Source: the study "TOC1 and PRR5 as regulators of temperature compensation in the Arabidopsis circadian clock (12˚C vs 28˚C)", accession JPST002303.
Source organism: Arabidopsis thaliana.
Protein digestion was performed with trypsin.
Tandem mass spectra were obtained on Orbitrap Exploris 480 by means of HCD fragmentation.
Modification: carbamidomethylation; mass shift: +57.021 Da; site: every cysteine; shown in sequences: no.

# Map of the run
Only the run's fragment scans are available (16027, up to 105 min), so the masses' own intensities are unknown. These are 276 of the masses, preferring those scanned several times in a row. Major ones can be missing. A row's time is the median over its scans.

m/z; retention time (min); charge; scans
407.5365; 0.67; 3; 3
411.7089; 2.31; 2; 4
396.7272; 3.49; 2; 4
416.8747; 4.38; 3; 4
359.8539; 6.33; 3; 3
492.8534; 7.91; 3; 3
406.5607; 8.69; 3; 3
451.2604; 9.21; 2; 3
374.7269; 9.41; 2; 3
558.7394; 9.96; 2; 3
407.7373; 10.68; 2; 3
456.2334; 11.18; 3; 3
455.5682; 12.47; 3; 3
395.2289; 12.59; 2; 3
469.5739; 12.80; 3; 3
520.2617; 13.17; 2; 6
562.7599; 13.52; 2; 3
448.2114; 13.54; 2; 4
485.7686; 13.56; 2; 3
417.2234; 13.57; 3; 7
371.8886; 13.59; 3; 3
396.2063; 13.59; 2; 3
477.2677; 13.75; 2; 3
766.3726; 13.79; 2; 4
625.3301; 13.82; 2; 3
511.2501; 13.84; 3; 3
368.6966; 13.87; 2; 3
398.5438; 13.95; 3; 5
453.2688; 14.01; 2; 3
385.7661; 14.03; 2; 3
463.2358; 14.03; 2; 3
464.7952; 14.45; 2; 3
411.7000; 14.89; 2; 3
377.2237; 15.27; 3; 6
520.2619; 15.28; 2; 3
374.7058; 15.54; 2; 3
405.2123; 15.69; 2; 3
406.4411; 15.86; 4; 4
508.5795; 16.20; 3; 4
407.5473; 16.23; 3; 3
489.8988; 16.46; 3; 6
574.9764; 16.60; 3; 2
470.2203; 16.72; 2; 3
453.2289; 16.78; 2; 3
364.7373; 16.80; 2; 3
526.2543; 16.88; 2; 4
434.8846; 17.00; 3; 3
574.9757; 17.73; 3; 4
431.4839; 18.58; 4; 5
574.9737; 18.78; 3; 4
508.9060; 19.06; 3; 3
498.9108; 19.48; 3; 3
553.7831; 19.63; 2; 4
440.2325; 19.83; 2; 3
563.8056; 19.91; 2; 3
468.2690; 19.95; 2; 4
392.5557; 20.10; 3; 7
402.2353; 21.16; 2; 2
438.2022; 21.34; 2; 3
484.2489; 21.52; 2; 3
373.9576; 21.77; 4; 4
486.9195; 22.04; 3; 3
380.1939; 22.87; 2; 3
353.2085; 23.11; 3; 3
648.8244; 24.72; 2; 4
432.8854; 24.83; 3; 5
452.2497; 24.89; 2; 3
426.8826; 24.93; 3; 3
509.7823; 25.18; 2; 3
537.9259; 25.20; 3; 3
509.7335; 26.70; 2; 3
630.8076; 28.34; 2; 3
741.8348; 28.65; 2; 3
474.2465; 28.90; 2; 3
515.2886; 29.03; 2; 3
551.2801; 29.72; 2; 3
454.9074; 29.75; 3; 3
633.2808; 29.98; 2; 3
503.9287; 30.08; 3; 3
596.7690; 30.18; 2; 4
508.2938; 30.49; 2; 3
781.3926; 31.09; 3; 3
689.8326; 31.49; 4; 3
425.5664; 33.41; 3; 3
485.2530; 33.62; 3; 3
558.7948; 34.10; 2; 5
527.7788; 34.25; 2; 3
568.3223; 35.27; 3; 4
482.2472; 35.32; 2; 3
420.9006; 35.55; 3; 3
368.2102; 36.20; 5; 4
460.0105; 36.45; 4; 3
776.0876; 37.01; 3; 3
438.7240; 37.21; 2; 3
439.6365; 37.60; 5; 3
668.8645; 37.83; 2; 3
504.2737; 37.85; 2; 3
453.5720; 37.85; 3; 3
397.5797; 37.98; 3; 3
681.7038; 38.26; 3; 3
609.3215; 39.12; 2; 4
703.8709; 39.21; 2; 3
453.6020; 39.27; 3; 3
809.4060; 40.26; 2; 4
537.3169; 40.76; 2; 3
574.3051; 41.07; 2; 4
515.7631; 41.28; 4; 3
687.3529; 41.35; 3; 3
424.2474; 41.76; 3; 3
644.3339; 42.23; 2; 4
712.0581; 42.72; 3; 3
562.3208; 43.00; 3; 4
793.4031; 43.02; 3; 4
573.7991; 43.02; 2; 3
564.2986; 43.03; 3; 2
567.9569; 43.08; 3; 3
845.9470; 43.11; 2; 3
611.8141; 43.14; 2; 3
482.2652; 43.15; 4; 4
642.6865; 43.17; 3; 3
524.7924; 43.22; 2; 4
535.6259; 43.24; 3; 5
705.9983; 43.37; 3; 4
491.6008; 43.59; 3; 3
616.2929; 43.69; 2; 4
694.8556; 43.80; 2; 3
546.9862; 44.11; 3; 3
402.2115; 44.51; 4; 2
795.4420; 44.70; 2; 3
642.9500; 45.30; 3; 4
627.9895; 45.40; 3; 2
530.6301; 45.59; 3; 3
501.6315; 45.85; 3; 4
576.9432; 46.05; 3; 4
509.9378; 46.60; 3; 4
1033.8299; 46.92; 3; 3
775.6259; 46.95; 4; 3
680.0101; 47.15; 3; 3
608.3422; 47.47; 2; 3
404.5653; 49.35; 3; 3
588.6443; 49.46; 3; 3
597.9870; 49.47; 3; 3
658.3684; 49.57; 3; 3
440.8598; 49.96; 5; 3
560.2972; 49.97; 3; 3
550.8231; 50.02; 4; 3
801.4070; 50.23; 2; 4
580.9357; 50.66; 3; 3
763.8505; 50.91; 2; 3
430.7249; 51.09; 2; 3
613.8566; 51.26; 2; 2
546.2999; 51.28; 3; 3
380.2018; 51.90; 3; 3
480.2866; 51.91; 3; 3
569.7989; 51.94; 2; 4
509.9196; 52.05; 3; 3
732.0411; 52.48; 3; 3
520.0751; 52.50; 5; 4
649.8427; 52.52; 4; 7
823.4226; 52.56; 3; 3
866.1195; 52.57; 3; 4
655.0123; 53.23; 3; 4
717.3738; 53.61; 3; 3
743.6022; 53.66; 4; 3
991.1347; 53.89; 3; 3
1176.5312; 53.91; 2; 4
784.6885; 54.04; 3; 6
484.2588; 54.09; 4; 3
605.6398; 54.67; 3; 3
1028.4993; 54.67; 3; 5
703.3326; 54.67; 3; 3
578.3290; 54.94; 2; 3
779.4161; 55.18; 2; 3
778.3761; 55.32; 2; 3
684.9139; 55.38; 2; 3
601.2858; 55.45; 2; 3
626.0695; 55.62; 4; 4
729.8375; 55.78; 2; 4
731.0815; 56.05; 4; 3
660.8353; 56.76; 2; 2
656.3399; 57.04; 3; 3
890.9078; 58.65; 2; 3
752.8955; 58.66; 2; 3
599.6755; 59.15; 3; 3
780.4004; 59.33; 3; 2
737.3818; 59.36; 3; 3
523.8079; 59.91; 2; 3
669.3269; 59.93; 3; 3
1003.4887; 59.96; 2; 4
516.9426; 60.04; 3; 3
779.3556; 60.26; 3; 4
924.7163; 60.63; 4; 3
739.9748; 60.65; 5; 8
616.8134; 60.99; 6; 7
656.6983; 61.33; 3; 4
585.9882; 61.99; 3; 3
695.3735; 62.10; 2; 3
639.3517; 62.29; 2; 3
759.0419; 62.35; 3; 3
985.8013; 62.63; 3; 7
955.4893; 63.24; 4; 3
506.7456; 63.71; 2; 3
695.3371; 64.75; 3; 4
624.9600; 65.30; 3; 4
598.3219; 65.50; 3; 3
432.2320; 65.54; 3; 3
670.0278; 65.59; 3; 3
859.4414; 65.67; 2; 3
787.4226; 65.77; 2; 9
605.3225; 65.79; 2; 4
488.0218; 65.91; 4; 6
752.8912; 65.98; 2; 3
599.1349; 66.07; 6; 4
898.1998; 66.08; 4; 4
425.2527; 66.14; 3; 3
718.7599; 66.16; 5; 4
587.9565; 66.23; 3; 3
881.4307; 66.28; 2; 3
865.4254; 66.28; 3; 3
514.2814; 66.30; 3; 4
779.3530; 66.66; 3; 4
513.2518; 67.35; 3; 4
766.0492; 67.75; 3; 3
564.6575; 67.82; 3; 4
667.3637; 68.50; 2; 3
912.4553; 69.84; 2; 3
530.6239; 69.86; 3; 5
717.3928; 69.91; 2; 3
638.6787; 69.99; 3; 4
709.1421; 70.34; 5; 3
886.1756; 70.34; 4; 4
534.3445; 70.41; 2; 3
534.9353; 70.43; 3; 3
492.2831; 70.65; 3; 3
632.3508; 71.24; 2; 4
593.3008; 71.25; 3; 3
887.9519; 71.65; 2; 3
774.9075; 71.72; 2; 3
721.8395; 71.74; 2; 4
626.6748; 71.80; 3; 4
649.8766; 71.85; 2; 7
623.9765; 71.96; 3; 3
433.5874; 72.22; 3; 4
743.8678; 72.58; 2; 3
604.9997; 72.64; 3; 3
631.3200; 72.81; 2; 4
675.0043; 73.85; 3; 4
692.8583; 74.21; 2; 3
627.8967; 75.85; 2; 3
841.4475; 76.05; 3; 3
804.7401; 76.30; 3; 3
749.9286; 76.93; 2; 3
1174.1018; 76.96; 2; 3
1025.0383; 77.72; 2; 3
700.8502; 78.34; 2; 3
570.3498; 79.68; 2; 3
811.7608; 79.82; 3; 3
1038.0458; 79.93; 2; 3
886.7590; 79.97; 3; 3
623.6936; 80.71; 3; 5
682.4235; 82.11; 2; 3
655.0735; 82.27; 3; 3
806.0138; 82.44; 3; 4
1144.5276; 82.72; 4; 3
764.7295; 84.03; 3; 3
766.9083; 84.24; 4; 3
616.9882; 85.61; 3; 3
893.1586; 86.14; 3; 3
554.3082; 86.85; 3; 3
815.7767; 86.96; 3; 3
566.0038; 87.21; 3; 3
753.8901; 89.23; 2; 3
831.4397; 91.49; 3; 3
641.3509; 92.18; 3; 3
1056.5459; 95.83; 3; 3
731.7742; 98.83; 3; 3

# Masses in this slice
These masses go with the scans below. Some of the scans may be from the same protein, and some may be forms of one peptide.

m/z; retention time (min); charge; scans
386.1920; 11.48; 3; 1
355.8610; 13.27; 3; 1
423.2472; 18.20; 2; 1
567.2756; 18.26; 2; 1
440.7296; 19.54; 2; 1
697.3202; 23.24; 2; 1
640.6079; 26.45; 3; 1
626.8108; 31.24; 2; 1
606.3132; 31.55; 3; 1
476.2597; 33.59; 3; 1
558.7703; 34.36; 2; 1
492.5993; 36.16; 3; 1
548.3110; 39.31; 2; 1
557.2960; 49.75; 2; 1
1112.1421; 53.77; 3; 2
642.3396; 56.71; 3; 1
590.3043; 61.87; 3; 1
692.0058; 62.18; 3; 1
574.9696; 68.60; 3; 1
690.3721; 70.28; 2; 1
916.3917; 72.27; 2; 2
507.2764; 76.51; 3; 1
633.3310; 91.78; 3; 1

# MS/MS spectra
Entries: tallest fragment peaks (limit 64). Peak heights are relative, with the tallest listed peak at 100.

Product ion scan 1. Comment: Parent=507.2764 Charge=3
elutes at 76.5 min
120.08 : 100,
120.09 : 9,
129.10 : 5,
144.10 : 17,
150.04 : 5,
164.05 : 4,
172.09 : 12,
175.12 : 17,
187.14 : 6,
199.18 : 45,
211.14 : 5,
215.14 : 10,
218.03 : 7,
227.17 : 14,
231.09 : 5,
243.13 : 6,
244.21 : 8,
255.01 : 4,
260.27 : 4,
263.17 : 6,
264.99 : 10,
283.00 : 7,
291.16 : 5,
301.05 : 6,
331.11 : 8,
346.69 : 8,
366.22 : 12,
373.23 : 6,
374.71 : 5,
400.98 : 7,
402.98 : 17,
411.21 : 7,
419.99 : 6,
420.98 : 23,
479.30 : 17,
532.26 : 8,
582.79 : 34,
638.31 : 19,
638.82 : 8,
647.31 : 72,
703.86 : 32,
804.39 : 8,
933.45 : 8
Assignment: LLETLEEFVRDR
Reliability: 99%
Also possible: none
Source protein: Probable clathrin assembly protein At4g32285 (At4g32285, Q8S9J8) (or a close relative)
Matched peaks:
ion	m/z
y1+	175.12
y5++	346.69
y6++	411.21
y8++	532.26
y9++	582.79
y10++	647.31
y11++	703.86
b2+	227.17
y6-NH3+	804.39
y10-H2O++	638.31
a2+	199.18
TL-CO internal	187.14
TL internal	215.14
LE internal	243.13
imm. F	120.08

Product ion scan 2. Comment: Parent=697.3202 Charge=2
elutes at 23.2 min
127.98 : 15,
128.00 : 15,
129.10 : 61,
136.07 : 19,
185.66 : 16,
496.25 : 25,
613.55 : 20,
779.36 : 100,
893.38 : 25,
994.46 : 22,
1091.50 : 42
Assignment: TSNPTNPADSYAR
Reliability: 90%
Also possible: none
Source protein: Paired amphipathic helix protein Sin3-like 4 (SNL4, O04539)
Matched peaks:
ion	m/z
y4+	496.25
y7+	779.36
y9+	994.46
y10+	1091.50
imm. Y	136.07

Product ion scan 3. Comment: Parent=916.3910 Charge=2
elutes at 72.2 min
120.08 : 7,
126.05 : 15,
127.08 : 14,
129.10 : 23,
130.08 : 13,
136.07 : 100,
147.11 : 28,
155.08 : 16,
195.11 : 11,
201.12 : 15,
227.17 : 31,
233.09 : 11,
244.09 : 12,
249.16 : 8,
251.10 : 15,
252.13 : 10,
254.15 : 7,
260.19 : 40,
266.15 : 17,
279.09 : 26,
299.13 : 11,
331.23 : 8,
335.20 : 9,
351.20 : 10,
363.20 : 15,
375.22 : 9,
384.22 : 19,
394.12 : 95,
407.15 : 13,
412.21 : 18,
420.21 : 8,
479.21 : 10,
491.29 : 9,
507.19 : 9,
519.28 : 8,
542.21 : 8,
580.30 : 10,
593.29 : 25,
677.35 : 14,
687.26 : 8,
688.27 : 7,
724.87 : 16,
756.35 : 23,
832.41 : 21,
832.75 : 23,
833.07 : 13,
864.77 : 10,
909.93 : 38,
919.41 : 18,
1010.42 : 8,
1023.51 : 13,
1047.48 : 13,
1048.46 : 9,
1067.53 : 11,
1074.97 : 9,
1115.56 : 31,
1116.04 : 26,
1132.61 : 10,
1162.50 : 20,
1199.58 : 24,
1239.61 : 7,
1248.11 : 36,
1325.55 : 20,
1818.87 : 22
Assignment: YDDLYDQYYSMDIK
Reliability: 99%
Also possible: none
Source protein: Cytochrome b-c1 complex subunit 7-1, mitochondrial (QCR7-1, Q9SUU5)
Matched peaks:
ion	m/z
y1+	147.11
y2+	260.19
y3+	375.22
y5+	593.29
y6+	756.35
y7+	919.41
y8+	1047.48
y9+	1162.50
y10+	1325.55
b2+	279.09
b3+	394.12
b4+	507.19
y1-H2O+	129.10
y1-NH3+	130.08
a2+	251.10
a4+	479.21
YDQ internal	407.15
QYYS internal	542.21
imm. Y	136.07
Another precursor seems to contribute: VGPPPAPSGGLPGTDNSDQARDFALALK [z=3] - b3+ 254.15, y3+ 331.23, b4+ 351.20, b6+ 519.28, y17+ 1818.87

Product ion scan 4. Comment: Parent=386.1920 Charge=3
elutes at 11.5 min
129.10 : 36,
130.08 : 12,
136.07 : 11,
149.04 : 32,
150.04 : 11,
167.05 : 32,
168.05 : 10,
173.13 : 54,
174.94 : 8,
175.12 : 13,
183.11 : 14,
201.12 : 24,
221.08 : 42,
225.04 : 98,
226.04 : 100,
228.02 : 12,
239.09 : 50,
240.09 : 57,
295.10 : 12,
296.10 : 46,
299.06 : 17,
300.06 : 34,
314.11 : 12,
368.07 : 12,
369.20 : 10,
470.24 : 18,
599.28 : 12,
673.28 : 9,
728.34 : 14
Assignment: SIEVEETGHR
Reliability: 99%
Also possible: none
Source protein: LOW protein: zinc finger CCCH domain protein (MYN8.5, Q9LV05)
Matched peaks:
ion	m/z
y1+	175.12
y3+	369.20
y4+	470.24
y5+	599.28
y6+	728.34
b2+	201.12
b2-H2O+	183.11
a2+	173.13

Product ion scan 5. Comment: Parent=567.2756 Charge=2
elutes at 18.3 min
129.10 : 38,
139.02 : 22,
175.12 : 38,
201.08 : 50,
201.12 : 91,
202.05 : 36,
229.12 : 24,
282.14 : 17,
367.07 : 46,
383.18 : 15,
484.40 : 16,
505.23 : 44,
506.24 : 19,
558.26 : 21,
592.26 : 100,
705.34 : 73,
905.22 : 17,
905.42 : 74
Assignment: EVAELSGGSER
Reliability: 90%
Also possible: none
Source protein: LOW protein: zinc finger CCCH domain protein (MYN8.5, Q9LV05)
Matched peaks:
ion	m/z
y1+	175.12
y5+	505.23
y6+	592.26
y7+	705.34
y9+	905.42
b2+	229.12
b3-H2O+	282.14
a2+	201.12
p-H2O++	558.26
AE internal	201.08

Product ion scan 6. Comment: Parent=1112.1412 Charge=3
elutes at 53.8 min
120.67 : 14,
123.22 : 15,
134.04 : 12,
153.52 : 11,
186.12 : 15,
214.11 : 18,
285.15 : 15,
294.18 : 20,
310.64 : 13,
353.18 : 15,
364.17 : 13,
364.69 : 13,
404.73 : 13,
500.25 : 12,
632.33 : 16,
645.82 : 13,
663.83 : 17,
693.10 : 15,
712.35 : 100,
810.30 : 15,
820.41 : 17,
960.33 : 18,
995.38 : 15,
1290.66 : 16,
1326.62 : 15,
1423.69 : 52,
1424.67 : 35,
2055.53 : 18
Assignment: M(ox)YQGAGGEAGGPGASGMDDDAPPASGGAGPKIEEVD
Reliability: 60%
Also possible: none
Source protein: Heat shock 70 kDa protein 1 (HSP70-1, P22953), if the peptide is right
Matched peaks:
ion	m/z
y1+	134.04
y14+	1326.62
y14++	663.83
y15+	1423.69
y15++	712.35
b8+	810.30
b11+	995.38
PPAS internal	353.18

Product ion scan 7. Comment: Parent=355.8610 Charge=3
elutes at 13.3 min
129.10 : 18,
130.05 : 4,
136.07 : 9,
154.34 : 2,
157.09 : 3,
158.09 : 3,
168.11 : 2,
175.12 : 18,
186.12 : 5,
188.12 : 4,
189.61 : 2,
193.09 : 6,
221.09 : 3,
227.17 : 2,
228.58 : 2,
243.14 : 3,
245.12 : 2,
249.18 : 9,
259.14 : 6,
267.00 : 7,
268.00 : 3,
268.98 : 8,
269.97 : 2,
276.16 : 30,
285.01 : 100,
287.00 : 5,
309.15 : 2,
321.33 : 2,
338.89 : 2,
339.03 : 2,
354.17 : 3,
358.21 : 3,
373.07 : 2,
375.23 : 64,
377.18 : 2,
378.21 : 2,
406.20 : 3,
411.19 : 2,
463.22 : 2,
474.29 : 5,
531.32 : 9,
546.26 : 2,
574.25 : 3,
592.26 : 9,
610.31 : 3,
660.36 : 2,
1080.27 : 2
Assignment: GKGYEGVVTR
Reliability: 98%
Also possible: none
Source protein: Large ribosomal subunit protein uL3z (ARP1, P17094) (or a close relative)
Matched peaks:
ion	m/z
y1+	175.12
y2+	276.16
y3+	375.23
y3++	188.12
y4+	474.29
y5+	531.32
y6+	660.36
b2+	186.12
b3+	243.14
b4+	406.20
b6+	592.26
y1-NH3+	158.09
y2-NH3+	259.14
y3-NH3+	358.21
b2-H2O+	168.11
b6-H2O+	574.25
a4+	378.21
GV-CO internal	129.10
GV internal	157.09
GY-CO internal	193.09
GY internal	221.09
imm. Y	136.07

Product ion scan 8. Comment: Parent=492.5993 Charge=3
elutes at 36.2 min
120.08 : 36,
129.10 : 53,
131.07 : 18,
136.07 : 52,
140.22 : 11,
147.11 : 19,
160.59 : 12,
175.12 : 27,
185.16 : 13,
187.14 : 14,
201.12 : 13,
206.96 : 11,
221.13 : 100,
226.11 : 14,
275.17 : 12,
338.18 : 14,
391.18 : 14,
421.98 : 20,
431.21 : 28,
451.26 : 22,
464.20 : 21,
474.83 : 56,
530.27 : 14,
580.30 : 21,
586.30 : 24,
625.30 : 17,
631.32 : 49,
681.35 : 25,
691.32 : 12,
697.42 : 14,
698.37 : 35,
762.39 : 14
Assignment: IIREEGPTELYR
Reliability: 99%
Also possible: none
Source protein: Adenine nucleotide transporter BT1, chloroplastic/mitochondrial (BT1, Q9SUV1)
Matched peaks:
ion	m/z
y1+	175.12
y2+	338.18
y3+	451.26
y4+	580.30
y5+	681.35
y10++	625.30
b6+	698.37
imm. Y	136.07

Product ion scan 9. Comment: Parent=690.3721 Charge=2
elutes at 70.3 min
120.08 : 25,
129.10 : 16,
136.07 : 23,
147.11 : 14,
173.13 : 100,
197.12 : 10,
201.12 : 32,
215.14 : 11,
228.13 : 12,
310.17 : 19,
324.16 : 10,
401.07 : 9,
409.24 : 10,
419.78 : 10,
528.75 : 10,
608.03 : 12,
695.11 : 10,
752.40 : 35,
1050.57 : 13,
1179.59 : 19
Assignment: SLEGQITEIVYK
Reliability: 99%
Also possible: none
Source protein: Probable WRKY transcription factor 33 (WRKY33, Q8S8P5)
Matched peaks:
ion	m/z
y1+	147.11
y2+	310.17
y3+	409.24
y6+	752.40
y9+	1050.57
y10+	1179.59
b2+	201.12
y1-H2O+	129.10
a2+	173.13
IT-H2O internal	197.12
IT internal	215.14
imm. Y	136.07

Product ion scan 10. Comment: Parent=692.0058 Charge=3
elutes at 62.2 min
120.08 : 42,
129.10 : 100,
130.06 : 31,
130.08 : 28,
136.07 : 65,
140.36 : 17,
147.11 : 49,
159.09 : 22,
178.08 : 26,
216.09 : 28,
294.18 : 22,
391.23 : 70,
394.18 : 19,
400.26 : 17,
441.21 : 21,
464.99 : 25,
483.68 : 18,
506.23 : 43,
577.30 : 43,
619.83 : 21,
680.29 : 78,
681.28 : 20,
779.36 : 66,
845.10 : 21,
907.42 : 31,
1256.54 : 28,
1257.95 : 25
Assignment: RFSDSSVQSDM(ox)KLWPFK
Reliability: 99%
Also possible: none
Source protein: Heat shock 70 kDa protein 1 (HSP70-1, P22953)
Matched peaks:
ion	m/z
y1+	147.11
y2+	294.18
y3+	391.23
y4+	577.30
b4+	506.23
b6+	680.29
b7+	779.36
b8+	907.42
y1-H2O+	129.10
y1-NH3+	130.08
QS internal	216.09
imm. F	120.08
imm. W	159.09

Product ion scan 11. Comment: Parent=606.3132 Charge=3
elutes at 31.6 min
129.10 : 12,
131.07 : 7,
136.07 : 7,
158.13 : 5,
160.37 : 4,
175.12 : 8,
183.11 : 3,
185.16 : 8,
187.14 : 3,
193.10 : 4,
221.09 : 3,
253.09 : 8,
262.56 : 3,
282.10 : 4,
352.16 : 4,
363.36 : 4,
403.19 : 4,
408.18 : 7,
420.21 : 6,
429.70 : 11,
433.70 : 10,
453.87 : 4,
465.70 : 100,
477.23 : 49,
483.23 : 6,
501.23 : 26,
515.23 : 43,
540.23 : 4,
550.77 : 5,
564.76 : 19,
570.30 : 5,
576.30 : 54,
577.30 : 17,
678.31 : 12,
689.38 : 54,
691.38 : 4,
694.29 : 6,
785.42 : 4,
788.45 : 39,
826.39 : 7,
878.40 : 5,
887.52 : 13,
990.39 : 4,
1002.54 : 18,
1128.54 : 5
Assignment: M(ox)DKSTVHDVVLVGGSTR
Reliability: 99%
Also possible: none
Source protein: Heat shock 70 kDa protein 1 (HSP70-1, P22953)
Matched peaks:
ion	m/z
y1+	175.12
y4+	420.21
y5+	477.23
y6+	576.30
y7+	689.38
y8+	788.45
y9+	887.52
y10+	1002.54
b6+	678.31
b7++	408.18
b8++	465.70
b9++	515.23
b10++	564.76
y4-NH3+	403.19
HD internal	253.09
VHD internal	352.16

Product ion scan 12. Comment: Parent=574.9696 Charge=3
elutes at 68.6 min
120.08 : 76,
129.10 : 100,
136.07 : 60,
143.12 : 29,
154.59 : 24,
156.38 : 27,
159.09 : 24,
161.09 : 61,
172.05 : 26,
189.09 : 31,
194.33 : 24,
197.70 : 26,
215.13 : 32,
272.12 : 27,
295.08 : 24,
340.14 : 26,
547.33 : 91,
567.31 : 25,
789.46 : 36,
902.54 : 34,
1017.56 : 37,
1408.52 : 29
Assignment: TSTSSLEDLEIPKFR
Reliability: 90%
Also possible: none
Source protein: Probable WRKY transcription factor 33 (WRKY33, Q8S8P5)
Matched peaks:
ion	m/z
y4+	547.33
y6+	789.46
y7+	902.54
y8+	1017.56
b2+	189.09
b3-H2O+	272.12
a2+	161.09
imm. F	120.08

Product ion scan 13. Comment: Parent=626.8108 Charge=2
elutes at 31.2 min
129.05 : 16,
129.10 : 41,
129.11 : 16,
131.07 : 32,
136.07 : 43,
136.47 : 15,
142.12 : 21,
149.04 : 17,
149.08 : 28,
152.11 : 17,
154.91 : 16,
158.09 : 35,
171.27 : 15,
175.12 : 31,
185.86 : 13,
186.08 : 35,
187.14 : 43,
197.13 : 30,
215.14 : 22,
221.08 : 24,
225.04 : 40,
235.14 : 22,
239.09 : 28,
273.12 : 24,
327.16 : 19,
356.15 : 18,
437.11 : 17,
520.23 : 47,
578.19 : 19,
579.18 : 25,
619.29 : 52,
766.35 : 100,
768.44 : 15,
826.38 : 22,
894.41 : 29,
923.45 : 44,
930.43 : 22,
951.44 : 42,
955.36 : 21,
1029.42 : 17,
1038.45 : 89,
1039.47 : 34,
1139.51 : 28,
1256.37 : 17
Assignment: LTSGQFVNACR
Reliability: 99%
Also possible: none
Source protein: Pyridoxal reductase, chloroplastic (PLR1, Q56Y42)
Matched peaks:
ion	m/z
y1+	175.12
y4+	520.23
y5+	619.29
y6+	766.35
y7+	894.41
y8+	951.44
y9+	1038.45
y10+	1139.51
b2+	215.14
y1-NH3+	158.09
b2-H2O+	197.13
a2+	187.14
SGQ internal	273.12
imm. R	129.11

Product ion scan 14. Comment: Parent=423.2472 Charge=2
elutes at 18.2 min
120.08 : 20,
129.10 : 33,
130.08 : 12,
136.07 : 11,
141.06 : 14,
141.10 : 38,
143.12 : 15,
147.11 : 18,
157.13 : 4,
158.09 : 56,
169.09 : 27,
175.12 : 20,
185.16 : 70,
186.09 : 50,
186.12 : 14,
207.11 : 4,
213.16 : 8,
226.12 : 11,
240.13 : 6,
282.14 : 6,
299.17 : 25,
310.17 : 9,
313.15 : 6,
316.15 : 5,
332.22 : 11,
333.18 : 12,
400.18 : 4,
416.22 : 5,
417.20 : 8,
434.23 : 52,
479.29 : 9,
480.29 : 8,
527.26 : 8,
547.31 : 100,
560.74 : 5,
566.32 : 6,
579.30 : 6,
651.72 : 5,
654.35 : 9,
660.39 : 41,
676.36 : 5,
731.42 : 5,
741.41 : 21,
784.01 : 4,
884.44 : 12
Assignment: NAILTASR
Reliability: 99%
Also possible: none
Source protein: Putative elongation factor TypA-like SVR3, chloroplastic (SVR3, F4K410)
Matched peaks:
ion	m/z
y1+	175.12
y3+	333.18
y4+	434.23
y5+	547.31
y6+	660.39
y7+	731.42
b2+	186.09
b3+	299.17
y3-NH3+	316.15
y4-H2O+	416.22
y4-NH3+	417.20
b3-NH3+	282.14
b6-H2O+	566.32
b7-NH3+	654.35
a2+	158.09

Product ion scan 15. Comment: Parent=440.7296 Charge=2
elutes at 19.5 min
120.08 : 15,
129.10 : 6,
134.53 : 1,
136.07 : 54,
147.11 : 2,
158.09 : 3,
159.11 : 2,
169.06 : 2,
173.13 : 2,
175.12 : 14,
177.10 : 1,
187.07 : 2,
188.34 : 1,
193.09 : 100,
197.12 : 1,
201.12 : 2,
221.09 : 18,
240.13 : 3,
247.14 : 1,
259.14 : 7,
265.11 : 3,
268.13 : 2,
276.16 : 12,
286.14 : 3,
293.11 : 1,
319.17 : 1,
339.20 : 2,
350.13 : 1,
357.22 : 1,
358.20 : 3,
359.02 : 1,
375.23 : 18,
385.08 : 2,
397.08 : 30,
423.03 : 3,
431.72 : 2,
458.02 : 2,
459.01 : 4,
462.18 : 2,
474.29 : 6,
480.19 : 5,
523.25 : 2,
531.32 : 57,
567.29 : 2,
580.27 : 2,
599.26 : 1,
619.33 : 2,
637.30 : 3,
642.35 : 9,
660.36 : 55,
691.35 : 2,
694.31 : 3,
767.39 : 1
Against scan 7, this peptide measures about 185.12 Da lighter. The peaks in common include that scan's y1+, y2+, y3+, y4+, y5+ and y6+. Shifted by that mass: that scan's b4+ to 221.09 (b2+ here).
Assignment: GYEGVVTR
Reliability: 99%
Also possible: none
Source protein: Large ribosomal subunit protein uL3z (ARP1, P17094) (or a close relative)
Matched peaks:
ion	m/z
y1+	175.12
y2+	276.16
y3+	375.23
y4+	474.29
y5+	531.32
y6+	660.36
b2+	221.09
b3+	350.13
y1-NH3+	158.09
y2-NH3+	259.14
y3-H2O+	357.22
y3-NH3+	358.20
y6-H2O+	642.35
a2+	193.09
p-H2O++	431.72
EG-H2O internal	169.06
VT-CO internal	173.13
EG internal	187.07
VT internal	201.12
YE-CO internal	265.11
EGV-H2O internal	268.13
EGV internal	286.14
YE internal	293.11
imm. Y	136.07

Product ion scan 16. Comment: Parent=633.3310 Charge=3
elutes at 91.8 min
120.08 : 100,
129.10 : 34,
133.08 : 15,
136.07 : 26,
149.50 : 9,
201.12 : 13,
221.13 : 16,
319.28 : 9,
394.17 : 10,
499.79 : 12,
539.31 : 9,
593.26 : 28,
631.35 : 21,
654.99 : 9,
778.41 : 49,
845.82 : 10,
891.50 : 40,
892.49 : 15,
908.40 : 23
Assignment: RVDLFFLVDSIAQCSK
Reliability: 90%
Also possible: none
Source protein: Protein HUA2-LIKE 2 (HULK2, F4IN78) (or a close relative)
Matched peaks:
ion	m/z
y3+	394.17
y5+	593.26
y8+	908.40
b5+	631.35
b6+	778.41
b7+	891.50
y1-H2O+	129.10
b2-NH3++	120.08
SI internal	201.12

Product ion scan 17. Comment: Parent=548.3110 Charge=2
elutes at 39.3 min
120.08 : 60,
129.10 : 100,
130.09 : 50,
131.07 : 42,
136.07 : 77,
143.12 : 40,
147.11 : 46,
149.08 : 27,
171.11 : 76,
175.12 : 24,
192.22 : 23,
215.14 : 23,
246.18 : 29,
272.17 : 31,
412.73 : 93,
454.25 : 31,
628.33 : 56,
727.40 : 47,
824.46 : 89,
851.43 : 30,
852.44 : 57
Assignment: VATPVDQIPR
Reliability: 99%
Also possible: none
Source protein: Homeobox protein knotted-1-like 5 (KNAT5, P48002)
Matched peaks:
ion	m/z
y1+	175.12
y2+	272.17
y5+	628.33
y6+	727.40
y7++	412.73
b2+	171.11
y8-H2O++	454.25
a2+	143.12

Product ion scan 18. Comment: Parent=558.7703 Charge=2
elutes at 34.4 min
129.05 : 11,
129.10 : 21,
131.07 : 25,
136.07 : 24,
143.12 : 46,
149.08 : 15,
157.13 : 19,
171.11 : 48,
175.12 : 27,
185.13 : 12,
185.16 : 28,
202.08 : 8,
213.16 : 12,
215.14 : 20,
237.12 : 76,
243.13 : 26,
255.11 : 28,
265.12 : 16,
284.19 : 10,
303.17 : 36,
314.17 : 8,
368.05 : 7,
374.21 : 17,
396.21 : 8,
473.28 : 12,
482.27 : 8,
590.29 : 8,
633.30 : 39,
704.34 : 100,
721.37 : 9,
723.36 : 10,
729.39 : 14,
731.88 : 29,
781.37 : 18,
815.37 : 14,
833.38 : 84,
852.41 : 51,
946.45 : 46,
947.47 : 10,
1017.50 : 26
Assignment: TYASYLDQR
Reliability: 99%
Also possible: none
Source protein: Probable clathrin assembly protein At4g32285 (At4g32285, Q8S9J8)
Matched peaks:
ion	m/z
y1+	175.12
y2+	303.17
y6+	781.37
y7+	852.41
b2+	265.12
a2+	237.12
imm. Y	136.07
Another precursor seems to contribute: VALEACVQAR [z=2] - b2+ 171.11, b3+ 284.19, y3+ 374.21, y4+ 473.28, y5+ 633.30, y6+ 704.34, y7+ 833.38, y8+ 946.45, y9+ 1017.50

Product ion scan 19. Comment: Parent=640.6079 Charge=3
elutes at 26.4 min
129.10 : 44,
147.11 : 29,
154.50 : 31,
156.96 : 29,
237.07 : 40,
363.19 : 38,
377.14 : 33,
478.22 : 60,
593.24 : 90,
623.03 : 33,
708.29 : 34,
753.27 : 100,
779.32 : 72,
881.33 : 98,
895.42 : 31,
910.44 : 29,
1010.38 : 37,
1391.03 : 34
Assignment: ELSSHGDALEGACDDSTR
Reliability: 90%
Also possible: none
Source protein: IQ domain-containing protein IQM3 (IQM3, Q9LFA4)
Matched peaks:
ion	m/z
y3+	363.19
y4+	478.22
y5+	593.24
y6+	753.27
y6++	377.14
y8+	881.33
y9+	1010.38
b9+	910.44
b15++	779.32
b7-H2O+	708.29

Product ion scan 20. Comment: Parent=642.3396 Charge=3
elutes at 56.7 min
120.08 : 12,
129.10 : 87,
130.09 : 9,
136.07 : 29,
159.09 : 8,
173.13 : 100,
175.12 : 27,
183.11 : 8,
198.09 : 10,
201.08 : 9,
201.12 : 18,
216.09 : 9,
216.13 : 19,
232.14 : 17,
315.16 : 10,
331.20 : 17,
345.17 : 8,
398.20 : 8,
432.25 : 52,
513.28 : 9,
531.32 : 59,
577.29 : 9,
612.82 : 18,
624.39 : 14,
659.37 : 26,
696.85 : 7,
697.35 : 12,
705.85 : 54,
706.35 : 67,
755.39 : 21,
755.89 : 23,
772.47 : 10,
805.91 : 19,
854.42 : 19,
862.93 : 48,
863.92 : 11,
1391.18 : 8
Assignment: SLNTVWAQHLSEEVRR
Reliability: 90%
Also possible: none
Source protein: Large ribosomal subunit protein uL3z (ARP1, P17094)
Matched peaks:
ion	m/z
y1+	175.12
y10++	612.82
y11++	705.85
y12++	755.39
y13++	805.91
y14++	862.93
b2+	201.12
b3+	315.16
y11-H2O++	696.85
y11-NH3++	697.35
y14-NH3++	854.42
b2-H2O+	183.11
b4-H2O+	398.20
a2+	173.13
imm. W	159.09
y11++ isotope	706.35
y12++ isotope	755.89

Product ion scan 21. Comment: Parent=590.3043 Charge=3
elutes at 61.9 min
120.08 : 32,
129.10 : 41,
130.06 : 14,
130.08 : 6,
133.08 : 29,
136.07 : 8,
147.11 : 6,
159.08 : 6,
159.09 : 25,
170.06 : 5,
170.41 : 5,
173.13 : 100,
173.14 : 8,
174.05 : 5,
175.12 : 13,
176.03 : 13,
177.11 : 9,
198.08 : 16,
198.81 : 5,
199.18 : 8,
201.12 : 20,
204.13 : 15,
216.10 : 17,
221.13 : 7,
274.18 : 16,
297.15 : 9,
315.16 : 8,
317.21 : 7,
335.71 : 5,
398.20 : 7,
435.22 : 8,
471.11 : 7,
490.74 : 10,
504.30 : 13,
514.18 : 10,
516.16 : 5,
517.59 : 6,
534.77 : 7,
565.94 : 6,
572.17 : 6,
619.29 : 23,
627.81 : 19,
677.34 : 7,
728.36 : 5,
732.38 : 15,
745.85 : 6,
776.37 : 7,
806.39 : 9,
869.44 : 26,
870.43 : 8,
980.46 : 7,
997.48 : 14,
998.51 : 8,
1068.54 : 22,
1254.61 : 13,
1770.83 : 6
Compared with scan 20, the neutral mass is about 156.11 Da lighter. Shared peaks include that scan's b2+, b3+ and y1+. Moved by the same mass, divided by the ion's charge: that scan's y10++ to 534.77 (y9++ here), y11++ to 627.81 (y10++ here), y12++ to 677.34 (y11++ here).
Assignment: SLNTVWAQHLSEEVR
Reliability: 99%
Also possible: none
Source protein: Large ribosomal subunit protein uL3z (ARP1, P17094)
Matched peaks:
ion	m/z
y1+	175.12
y2+	274.18
y5+	619.29
y6+	732.38
y7+	869.44
y7++	435.22
y8+	997.48
y9+	1068.54
y9++	534.77
y10+	1254.61
y10++	627.81
y11++	677.34
b2+	201.12
b3+	315.16
y8-NH3+	980.46
y8-NH3++	490.74
y13-NH3++	776.37
b3-H2O+	297.15
b4-H2O+	398.20
a2+	173.13
NT-H2O internal	198.08
NT internal	216.10
imm. W	159.09

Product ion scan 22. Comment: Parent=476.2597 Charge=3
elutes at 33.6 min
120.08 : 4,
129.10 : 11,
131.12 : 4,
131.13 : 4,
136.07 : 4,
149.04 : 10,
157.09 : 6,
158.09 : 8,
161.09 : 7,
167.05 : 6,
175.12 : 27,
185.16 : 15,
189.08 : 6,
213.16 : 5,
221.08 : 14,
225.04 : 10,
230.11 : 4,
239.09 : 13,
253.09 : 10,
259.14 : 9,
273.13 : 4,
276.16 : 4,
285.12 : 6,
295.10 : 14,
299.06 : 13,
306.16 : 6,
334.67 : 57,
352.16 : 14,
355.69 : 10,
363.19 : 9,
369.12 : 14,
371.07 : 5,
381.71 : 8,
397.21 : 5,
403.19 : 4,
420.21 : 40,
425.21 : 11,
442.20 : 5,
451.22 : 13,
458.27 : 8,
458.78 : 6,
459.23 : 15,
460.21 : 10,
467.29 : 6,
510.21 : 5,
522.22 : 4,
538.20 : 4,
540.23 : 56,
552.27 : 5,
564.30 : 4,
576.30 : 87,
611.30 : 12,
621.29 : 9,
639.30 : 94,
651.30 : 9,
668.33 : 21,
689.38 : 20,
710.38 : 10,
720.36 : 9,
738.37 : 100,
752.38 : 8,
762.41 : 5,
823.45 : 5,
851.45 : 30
Against scan 11, this peptide measures about 390.16 Da lighter. Shared peaks include that scan's y1+, y4+, y6+ and y7+.
Assignment: STVHDVVLVGGSTR
Reliability: 99%
Also possible: none
Source protein: Heat shock 70 kDa protein 1 (HSP70-1, P22953)
Matched peaks:
ion	m/z
y1+	175.12
y2+	276.16
y3+	363.19
y4+	420.21
y6+	576.30
y7+	689.38
b2+	189.08
b4+	425.21
b5+	540.23
b6+	639.30
b7+	738.37
b8+	851.45
y1-NH3+	158.09
y2-NH3+	259.14
y4-NH3+	403.19
y5-H2O+	459.23
y5-NH3+	460.21
y5-H2O++	230.11
b5-H2O+	522.22
b6-H2O+	621.29
b7-H2O+	720.36
a2+	161.09
a6+	611.30
a7+	710.38
a8+	823.45
VG-CO internal	129.10
VG internal	157.09
VL-CO internal	185.16
VL internal	213.16
HD internal	253.09
VHD internal	352.16
VHDV internal	451.22

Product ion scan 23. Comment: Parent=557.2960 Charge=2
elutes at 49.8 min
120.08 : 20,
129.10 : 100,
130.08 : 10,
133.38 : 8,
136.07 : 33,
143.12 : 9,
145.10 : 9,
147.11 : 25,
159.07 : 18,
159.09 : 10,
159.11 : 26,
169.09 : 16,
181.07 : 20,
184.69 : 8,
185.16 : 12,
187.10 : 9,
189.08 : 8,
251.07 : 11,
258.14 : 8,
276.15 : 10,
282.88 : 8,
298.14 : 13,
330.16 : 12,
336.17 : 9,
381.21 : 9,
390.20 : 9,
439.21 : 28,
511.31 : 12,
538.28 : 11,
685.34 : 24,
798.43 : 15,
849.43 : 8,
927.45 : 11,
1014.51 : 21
Assignment: VSELFVYEK
Reliability: 99%
Also possible: none
Source protein: Putative elongation factor TypA-like SVR3, chloroplastic (SVR3, F4K410)
Matched peaks:
ion	m/z
y1+	147.11
y2+	276.15
y3+	439.21
y4+	538.28
y5+	685.34
y6+	798.43
b2+	187.10
y1-H2O+	129.10
y1-NH3+	130.08
y2-H2O+	258.14
b2-H2O+	169.09
b3-H2O+	298.14
a2+	159.11
SEL internal	330.16
ELF internal	390.20
imm. F	120.08
imm. Y	136.07

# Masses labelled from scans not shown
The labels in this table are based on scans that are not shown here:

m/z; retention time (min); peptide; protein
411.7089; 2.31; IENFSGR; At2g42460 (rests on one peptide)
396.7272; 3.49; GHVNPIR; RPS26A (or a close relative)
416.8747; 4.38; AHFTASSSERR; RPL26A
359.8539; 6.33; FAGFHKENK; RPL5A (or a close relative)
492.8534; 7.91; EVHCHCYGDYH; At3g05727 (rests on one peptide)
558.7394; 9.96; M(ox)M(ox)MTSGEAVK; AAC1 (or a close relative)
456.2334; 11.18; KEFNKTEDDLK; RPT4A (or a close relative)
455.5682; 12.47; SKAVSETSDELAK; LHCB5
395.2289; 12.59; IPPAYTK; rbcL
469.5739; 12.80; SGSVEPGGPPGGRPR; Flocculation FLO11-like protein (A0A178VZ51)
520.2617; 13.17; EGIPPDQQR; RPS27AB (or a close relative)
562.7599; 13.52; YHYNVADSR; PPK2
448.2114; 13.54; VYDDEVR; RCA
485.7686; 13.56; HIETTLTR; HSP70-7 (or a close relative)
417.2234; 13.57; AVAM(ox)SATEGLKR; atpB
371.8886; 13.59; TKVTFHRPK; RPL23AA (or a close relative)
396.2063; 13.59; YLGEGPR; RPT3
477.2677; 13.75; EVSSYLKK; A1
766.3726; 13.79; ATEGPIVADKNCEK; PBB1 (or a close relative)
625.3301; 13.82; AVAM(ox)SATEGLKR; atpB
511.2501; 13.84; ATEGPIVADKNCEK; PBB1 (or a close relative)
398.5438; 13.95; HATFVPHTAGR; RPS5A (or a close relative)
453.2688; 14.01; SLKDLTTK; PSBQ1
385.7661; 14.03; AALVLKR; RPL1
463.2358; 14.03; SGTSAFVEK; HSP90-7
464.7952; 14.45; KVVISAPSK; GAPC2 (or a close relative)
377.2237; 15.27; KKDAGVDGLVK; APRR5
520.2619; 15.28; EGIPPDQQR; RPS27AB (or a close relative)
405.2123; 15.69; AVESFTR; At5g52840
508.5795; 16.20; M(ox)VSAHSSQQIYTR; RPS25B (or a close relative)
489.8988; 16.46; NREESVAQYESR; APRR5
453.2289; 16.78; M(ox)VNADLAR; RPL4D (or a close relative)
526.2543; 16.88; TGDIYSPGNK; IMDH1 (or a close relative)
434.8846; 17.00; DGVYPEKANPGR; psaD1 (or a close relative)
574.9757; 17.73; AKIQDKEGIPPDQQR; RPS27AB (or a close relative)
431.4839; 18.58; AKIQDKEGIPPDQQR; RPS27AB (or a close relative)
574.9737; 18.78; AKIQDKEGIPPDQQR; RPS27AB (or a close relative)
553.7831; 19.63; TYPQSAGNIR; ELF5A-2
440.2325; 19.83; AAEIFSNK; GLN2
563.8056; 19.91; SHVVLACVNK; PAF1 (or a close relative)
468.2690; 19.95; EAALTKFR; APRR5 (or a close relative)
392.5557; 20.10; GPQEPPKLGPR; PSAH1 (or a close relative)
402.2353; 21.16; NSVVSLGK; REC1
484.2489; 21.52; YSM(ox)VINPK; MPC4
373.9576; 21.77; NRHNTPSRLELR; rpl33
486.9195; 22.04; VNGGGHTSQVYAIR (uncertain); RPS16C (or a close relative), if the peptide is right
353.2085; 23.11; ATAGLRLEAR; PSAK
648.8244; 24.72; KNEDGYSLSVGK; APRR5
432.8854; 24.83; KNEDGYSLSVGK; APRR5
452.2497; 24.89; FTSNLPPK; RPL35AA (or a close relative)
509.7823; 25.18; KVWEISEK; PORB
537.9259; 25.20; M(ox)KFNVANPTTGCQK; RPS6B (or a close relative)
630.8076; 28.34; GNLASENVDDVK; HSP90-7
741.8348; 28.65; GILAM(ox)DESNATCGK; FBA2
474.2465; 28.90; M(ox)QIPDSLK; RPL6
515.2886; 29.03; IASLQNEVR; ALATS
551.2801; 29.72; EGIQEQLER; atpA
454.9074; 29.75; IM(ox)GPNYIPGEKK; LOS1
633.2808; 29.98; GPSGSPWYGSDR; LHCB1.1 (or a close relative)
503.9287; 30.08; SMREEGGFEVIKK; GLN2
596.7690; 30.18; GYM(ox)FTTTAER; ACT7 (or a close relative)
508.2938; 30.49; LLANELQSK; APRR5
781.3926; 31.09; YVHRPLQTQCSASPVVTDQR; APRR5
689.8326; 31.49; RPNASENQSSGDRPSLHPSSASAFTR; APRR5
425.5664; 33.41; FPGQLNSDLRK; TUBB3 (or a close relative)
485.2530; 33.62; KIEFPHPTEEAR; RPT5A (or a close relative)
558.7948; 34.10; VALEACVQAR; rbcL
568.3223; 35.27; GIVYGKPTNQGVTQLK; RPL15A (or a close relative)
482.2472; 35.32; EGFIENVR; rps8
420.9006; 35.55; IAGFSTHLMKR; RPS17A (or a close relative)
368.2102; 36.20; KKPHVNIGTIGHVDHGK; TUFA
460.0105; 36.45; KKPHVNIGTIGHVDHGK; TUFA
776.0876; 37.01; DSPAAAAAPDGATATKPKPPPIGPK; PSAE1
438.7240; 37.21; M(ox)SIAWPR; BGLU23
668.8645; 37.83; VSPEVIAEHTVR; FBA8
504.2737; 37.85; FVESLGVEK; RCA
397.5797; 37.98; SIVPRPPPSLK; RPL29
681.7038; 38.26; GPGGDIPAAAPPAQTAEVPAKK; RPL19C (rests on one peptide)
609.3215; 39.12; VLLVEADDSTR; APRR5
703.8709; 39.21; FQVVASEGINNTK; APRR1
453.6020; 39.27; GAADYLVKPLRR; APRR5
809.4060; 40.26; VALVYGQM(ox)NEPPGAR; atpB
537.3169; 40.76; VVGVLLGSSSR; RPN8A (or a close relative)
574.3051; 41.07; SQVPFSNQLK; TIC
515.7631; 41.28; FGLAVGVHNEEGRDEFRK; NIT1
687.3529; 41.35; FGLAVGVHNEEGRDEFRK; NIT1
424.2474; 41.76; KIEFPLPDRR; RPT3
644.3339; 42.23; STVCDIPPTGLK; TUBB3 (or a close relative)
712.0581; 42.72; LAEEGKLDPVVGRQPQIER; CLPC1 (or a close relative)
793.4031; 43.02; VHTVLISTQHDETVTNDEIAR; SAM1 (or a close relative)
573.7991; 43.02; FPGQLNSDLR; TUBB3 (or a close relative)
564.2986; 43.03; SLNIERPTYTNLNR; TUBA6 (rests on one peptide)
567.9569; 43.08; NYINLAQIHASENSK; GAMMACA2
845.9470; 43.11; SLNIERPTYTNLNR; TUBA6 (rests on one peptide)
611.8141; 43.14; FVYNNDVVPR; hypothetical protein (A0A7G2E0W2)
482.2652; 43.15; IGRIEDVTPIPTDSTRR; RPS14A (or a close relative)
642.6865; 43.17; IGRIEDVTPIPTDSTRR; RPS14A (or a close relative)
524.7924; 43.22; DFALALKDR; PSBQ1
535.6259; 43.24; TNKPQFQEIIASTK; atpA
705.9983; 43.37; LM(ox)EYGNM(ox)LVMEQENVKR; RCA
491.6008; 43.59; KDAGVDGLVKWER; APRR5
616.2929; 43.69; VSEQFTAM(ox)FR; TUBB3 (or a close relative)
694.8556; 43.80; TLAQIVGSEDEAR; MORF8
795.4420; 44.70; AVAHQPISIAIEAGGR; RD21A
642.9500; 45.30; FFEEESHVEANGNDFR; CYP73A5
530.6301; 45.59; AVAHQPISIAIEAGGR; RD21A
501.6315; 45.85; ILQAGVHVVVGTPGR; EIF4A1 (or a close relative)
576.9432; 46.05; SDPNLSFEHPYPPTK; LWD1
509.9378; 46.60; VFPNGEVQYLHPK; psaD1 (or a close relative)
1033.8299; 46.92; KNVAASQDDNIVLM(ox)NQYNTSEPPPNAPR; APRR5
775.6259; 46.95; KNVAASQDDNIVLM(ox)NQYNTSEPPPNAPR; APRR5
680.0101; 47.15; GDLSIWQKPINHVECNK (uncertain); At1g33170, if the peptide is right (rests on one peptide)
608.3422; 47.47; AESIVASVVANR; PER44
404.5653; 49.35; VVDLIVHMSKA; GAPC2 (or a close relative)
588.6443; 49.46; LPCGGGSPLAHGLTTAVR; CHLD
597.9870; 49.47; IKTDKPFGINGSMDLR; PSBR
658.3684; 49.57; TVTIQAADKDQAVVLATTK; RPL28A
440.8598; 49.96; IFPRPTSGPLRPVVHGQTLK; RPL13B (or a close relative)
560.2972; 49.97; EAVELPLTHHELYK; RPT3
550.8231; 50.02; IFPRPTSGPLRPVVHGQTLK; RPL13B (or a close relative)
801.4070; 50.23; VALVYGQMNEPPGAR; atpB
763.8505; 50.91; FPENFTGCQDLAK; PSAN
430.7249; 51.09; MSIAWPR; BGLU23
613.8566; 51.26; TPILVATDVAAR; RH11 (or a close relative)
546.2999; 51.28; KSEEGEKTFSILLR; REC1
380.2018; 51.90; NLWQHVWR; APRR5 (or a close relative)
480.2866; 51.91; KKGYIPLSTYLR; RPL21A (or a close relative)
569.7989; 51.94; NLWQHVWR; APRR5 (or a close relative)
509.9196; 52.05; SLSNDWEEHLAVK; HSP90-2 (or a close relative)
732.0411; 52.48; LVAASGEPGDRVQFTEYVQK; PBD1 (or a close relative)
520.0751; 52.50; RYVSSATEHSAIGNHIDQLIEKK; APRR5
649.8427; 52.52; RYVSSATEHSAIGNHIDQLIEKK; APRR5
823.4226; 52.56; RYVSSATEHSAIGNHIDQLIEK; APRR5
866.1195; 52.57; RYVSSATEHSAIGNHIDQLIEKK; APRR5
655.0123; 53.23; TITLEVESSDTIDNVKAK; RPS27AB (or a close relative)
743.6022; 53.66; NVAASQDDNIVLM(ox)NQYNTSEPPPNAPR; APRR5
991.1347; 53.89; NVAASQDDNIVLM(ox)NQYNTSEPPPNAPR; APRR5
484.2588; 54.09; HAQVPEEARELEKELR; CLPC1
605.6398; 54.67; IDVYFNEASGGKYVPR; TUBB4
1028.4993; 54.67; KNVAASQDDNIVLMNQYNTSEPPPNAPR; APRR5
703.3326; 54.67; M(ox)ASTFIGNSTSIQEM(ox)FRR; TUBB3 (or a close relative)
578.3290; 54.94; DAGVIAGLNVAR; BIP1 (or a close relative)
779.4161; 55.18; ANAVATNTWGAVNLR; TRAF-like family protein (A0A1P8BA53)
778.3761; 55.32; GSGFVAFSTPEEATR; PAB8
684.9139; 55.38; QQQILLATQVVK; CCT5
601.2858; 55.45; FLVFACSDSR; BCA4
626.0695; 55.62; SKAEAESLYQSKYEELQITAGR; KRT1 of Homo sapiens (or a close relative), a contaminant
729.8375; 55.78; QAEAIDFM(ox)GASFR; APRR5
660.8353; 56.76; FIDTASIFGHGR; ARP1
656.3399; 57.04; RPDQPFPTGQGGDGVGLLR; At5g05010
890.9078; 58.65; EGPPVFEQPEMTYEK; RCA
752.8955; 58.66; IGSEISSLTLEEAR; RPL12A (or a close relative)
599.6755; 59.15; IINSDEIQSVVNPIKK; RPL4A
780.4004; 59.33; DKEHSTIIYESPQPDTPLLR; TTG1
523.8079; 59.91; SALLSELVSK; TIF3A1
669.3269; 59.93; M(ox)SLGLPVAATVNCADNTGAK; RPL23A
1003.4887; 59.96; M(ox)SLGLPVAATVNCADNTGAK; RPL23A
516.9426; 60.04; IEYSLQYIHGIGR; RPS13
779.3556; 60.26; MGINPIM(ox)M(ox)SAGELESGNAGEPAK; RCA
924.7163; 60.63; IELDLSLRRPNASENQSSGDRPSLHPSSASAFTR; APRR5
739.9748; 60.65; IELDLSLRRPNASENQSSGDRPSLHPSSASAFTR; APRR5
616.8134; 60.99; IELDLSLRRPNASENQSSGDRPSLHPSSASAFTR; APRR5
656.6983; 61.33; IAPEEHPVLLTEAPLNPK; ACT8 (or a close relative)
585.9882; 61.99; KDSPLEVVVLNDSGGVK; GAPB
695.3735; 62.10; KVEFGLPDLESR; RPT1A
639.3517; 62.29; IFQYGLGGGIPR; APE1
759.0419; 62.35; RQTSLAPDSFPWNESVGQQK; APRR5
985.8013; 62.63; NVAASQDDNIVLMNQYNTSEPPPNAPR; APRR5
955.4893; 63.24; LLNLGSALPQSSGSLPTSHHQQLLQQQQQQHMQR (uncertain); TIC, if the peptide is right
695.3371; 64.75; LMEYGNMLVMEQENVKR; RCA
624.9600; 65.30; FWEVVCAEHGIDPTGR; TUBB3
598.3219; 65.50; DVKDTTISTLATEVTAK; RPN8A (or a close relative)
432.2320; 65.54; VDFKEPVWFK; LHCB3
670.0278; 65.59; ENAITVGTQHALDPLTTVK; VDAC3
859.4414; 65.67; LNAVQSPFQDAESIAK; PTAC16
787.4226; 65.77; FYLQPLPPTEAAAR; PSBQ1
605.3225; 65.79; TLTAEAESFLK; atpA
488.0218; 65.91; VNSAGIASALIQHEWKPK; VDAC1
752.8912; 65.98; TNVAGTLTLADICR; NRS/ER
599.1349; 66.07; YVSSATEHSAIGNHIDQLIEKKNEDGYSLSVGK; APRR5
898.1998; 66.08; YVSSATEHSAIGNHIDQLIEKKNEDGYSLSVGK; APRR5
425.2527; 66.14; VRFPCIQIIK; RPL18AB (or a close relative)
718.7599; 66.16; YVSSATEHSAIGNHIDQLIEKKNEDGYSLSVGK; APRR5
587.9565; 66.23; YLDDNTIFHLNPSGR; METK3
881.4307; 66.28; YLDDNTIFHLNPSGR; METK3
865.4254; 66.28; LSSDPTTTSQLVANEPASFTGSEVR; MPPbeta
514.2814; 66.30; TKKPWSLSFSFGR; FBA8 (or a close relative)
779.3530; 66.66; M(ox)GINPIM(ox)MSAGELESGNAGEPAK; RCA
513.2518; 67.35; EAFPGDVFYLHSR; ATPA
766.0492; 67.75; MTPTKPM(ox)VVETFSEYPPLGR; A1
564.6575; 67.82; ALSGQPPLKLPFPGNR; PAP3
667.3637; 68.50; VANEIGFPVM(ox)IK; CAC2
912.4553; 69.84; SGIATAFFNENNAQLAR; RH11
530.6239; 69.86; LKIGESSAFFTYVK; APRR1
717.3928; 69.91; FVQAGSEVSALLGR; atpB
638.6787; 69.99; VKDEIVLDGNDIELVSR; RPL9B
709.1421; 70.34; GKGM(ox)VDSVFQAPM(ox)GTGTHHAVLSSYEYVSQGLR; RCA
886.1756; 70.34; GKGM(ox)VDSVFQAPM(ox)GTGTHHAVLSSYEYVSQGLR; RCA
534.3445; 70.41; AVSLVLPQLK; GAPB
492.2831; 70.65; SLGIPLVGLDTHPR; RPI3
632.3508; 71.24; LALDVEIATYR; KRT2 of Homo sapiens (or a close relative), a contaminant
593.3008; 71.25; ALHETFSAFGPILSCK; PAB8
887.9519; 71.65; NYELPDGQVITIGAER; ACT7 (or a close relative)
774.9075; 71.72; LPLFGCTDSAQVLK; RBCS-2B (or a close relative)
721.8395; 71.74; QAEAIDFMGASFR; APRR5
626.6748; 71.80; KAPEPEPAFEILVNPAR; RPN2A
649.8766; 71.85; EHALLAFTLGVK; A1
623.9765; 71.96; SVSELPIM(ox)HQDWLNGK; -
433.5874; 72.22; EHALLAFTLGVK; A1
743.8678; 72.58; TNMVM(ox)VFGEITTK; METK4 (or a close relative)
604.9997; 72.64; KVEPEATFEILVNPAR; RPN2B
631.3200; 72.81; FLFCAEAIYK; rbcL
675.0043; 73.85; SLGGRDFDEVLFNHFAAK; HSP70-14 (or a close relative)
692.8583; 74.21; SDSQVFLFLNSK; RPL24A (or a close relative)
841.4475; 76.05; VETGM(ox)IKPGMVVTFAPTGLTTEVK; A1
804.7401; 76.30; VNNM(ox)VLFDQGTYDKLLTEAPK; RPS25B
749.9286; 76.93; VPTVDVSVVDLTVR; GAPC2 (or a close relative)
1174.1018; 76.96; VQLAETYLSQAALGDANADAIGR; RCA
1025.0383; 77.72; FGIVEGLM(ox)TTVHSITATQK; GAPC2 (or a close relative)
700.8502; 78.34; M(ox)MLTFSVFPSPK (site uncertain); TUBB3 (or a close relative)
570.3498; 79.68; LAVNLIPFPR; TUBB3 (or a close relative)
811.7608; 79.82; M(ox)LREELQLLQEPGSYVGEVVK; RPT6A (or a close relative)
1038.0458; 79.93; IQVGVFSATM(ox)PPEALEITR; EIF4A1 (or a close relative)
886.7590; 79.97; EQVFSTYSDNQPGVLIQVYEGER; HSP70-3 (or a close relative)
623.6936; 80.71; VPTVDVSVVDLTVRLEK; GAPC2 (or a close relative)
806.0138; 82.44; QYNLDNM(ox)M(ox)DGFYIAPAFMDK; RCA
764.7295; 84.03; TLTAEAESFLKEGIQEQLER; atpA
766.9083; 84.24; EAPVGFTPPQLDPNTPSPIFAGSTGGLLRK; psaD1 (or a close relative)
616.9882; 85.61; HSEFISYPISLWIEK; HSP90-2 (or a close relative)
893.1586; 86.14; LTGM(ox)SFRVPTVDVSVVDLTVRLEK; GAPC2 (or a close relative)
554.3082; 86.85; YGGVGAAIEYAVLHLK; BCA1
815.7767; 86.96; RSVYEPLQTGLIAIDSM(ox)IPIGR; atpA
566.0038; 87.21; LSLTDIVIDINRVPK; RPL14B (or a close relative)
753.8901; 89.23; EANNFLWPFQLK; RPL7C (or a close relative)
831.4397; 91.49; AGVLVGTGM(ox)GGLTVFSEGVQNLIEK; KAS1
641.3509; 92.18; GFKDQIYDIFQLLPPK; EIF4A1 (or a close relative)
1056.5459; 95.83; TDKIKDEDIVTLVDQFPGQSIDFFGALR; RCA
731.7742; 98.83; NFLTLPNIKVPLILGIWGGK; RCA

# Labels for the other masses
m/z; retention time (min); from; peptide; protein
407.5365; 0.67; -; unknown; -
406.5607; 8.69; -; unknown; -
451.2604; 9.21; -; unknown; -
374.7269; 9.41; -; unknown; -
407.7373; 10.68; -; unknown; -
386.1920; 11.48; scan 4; SIEVEETGHR; MYN8.5
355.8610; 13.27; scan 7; GKGYEGVVTR; ARP1 (or a close relative)
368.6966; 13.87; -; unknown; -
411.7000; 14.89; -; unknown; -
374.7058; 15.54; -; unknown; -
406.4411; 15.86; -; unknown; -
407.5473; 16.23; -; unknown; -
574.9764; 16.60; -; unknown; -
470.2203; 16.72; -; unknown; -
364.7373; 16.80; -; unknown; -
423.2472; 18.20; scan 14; NAILTASR; SVR3
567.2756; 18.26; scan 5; EVAELSGGSER; MYN8.5
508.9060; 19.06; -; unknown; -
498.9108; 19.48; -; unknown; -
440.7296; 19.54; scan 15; GYEGVVTR; ARP1 (or a close relative)
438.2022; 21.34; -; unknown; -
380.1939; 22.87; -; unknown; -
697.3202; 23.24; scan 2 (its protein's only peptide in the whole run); TSNPTNPADSYAR; SNL4 (rests on one peptide)
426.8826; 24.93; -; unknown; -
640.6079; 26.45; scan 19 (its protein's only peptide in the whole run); ELSSHGDALEGACDDSTR; IQM3 (rests on one peptide)
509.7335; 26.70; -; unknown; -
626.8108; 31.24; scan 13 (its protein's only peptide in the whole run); LTSGQFVNACR; PLR1 (rests on one peptide)
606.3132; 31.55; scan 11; M(ox)DKSTVHDVVLVGGSTR; HSP70-1
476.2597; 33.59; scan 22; STVHDVVLVGGSTR; HSP70-1
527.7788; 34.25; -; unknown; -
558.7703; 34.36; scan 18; TYASYLDQR; At4g32285
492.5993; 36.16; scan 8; IIREEGPTELYR; BT1
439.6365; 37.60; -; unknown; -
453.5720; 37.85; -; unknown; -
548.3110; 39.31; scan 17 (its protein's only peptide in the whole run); VATPVDQIPR; KNAT5 (rests on one peptide)
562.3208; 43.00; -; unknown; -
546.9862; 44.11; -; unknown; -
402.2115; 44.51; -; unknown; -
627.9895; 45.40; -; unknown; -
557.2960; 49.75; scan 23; VSELFVYEK; SVR3
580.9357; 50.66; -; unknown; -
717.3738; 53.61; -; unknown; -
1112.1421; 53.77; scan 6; M(ox)YQGAGGEAGGPGASGMDDDAPPASGGAGPKIEEVD (uncertain); HSP70-1, if the peptide is right
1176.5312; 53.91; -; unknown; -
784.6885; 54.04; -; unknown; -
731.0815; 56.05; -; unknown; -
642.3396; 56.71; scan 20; SLNTVWAQHLSEEVRR; ARP1
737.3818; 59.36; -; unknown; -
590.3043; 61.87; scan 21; SLNTVWAQHLSEEVR; ARP1
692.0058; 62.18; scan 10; RFSDSSVQSDM(ox)KLWPFK; HSP70-1
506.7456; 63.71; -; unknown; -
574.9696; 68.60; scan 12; TSTSSLEDLEIPKFR; WRKY33
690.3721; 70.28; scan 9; SLEGQITEIVYK; WRKY33
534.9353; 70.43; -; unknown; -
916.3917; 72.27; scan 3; YDDLYDQYYSMDIK; QCR7-1
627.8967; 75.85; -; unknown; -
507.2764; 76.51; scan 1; LLETLEEFVRDR; At4g32285 (or a close relative)
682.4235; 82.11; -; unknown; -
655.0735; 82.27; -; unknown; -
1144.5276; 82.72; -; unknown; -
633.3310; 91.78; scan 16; RVDLFFLVDSIAQCSK; HULK2 (or a close relative)

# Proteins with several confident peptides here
- Scans 1 and 18: 2 peptides of Probable clathrin assembly protein At4g32285 (At4g32285, Q8S9J8). These scans cover residues 140-148 and 345-356 of its 635 residues. 1 of the peptides could also come from a close relative.
- Scans 4 and 5: 2 peptides of LOW protein: zinc finger CCCH domain protein (MYN8.5, Q9LV05). These scans cover residues 482-492 and 551-560 of its 1181 residues.
- Scans 7, 15, 20 and 21: 4 peptides of Large ribosomal subunit protein uL3z (ARP1, P17094). These scans cover residues 101-116 and 226-235 of its 389 residues. 2 of the peptides could also come from a close relative.
- Scans 9 and 12: 2 peptides of Probable WRKY transcription factor 33 (WRKY33, Q8S8P5). These scans cover residues 30-44 and 223-234 of its 519 residues.
- Scans 10, 11 and 22: 3 peptides of Heat shock 70 kDa protein 1 (HSP70-1, P22953). These scans cover residues 80-96 and 332-348 of its 651 residues. Scan 6 may belong here too.
- Scans 14 and 23: 2 peptides of Putative elongation factor TypA-like SVR3, chloroplastic (SVR3, F4K410). These scans cover residues 328-336 and 531-538 of its 675 residues.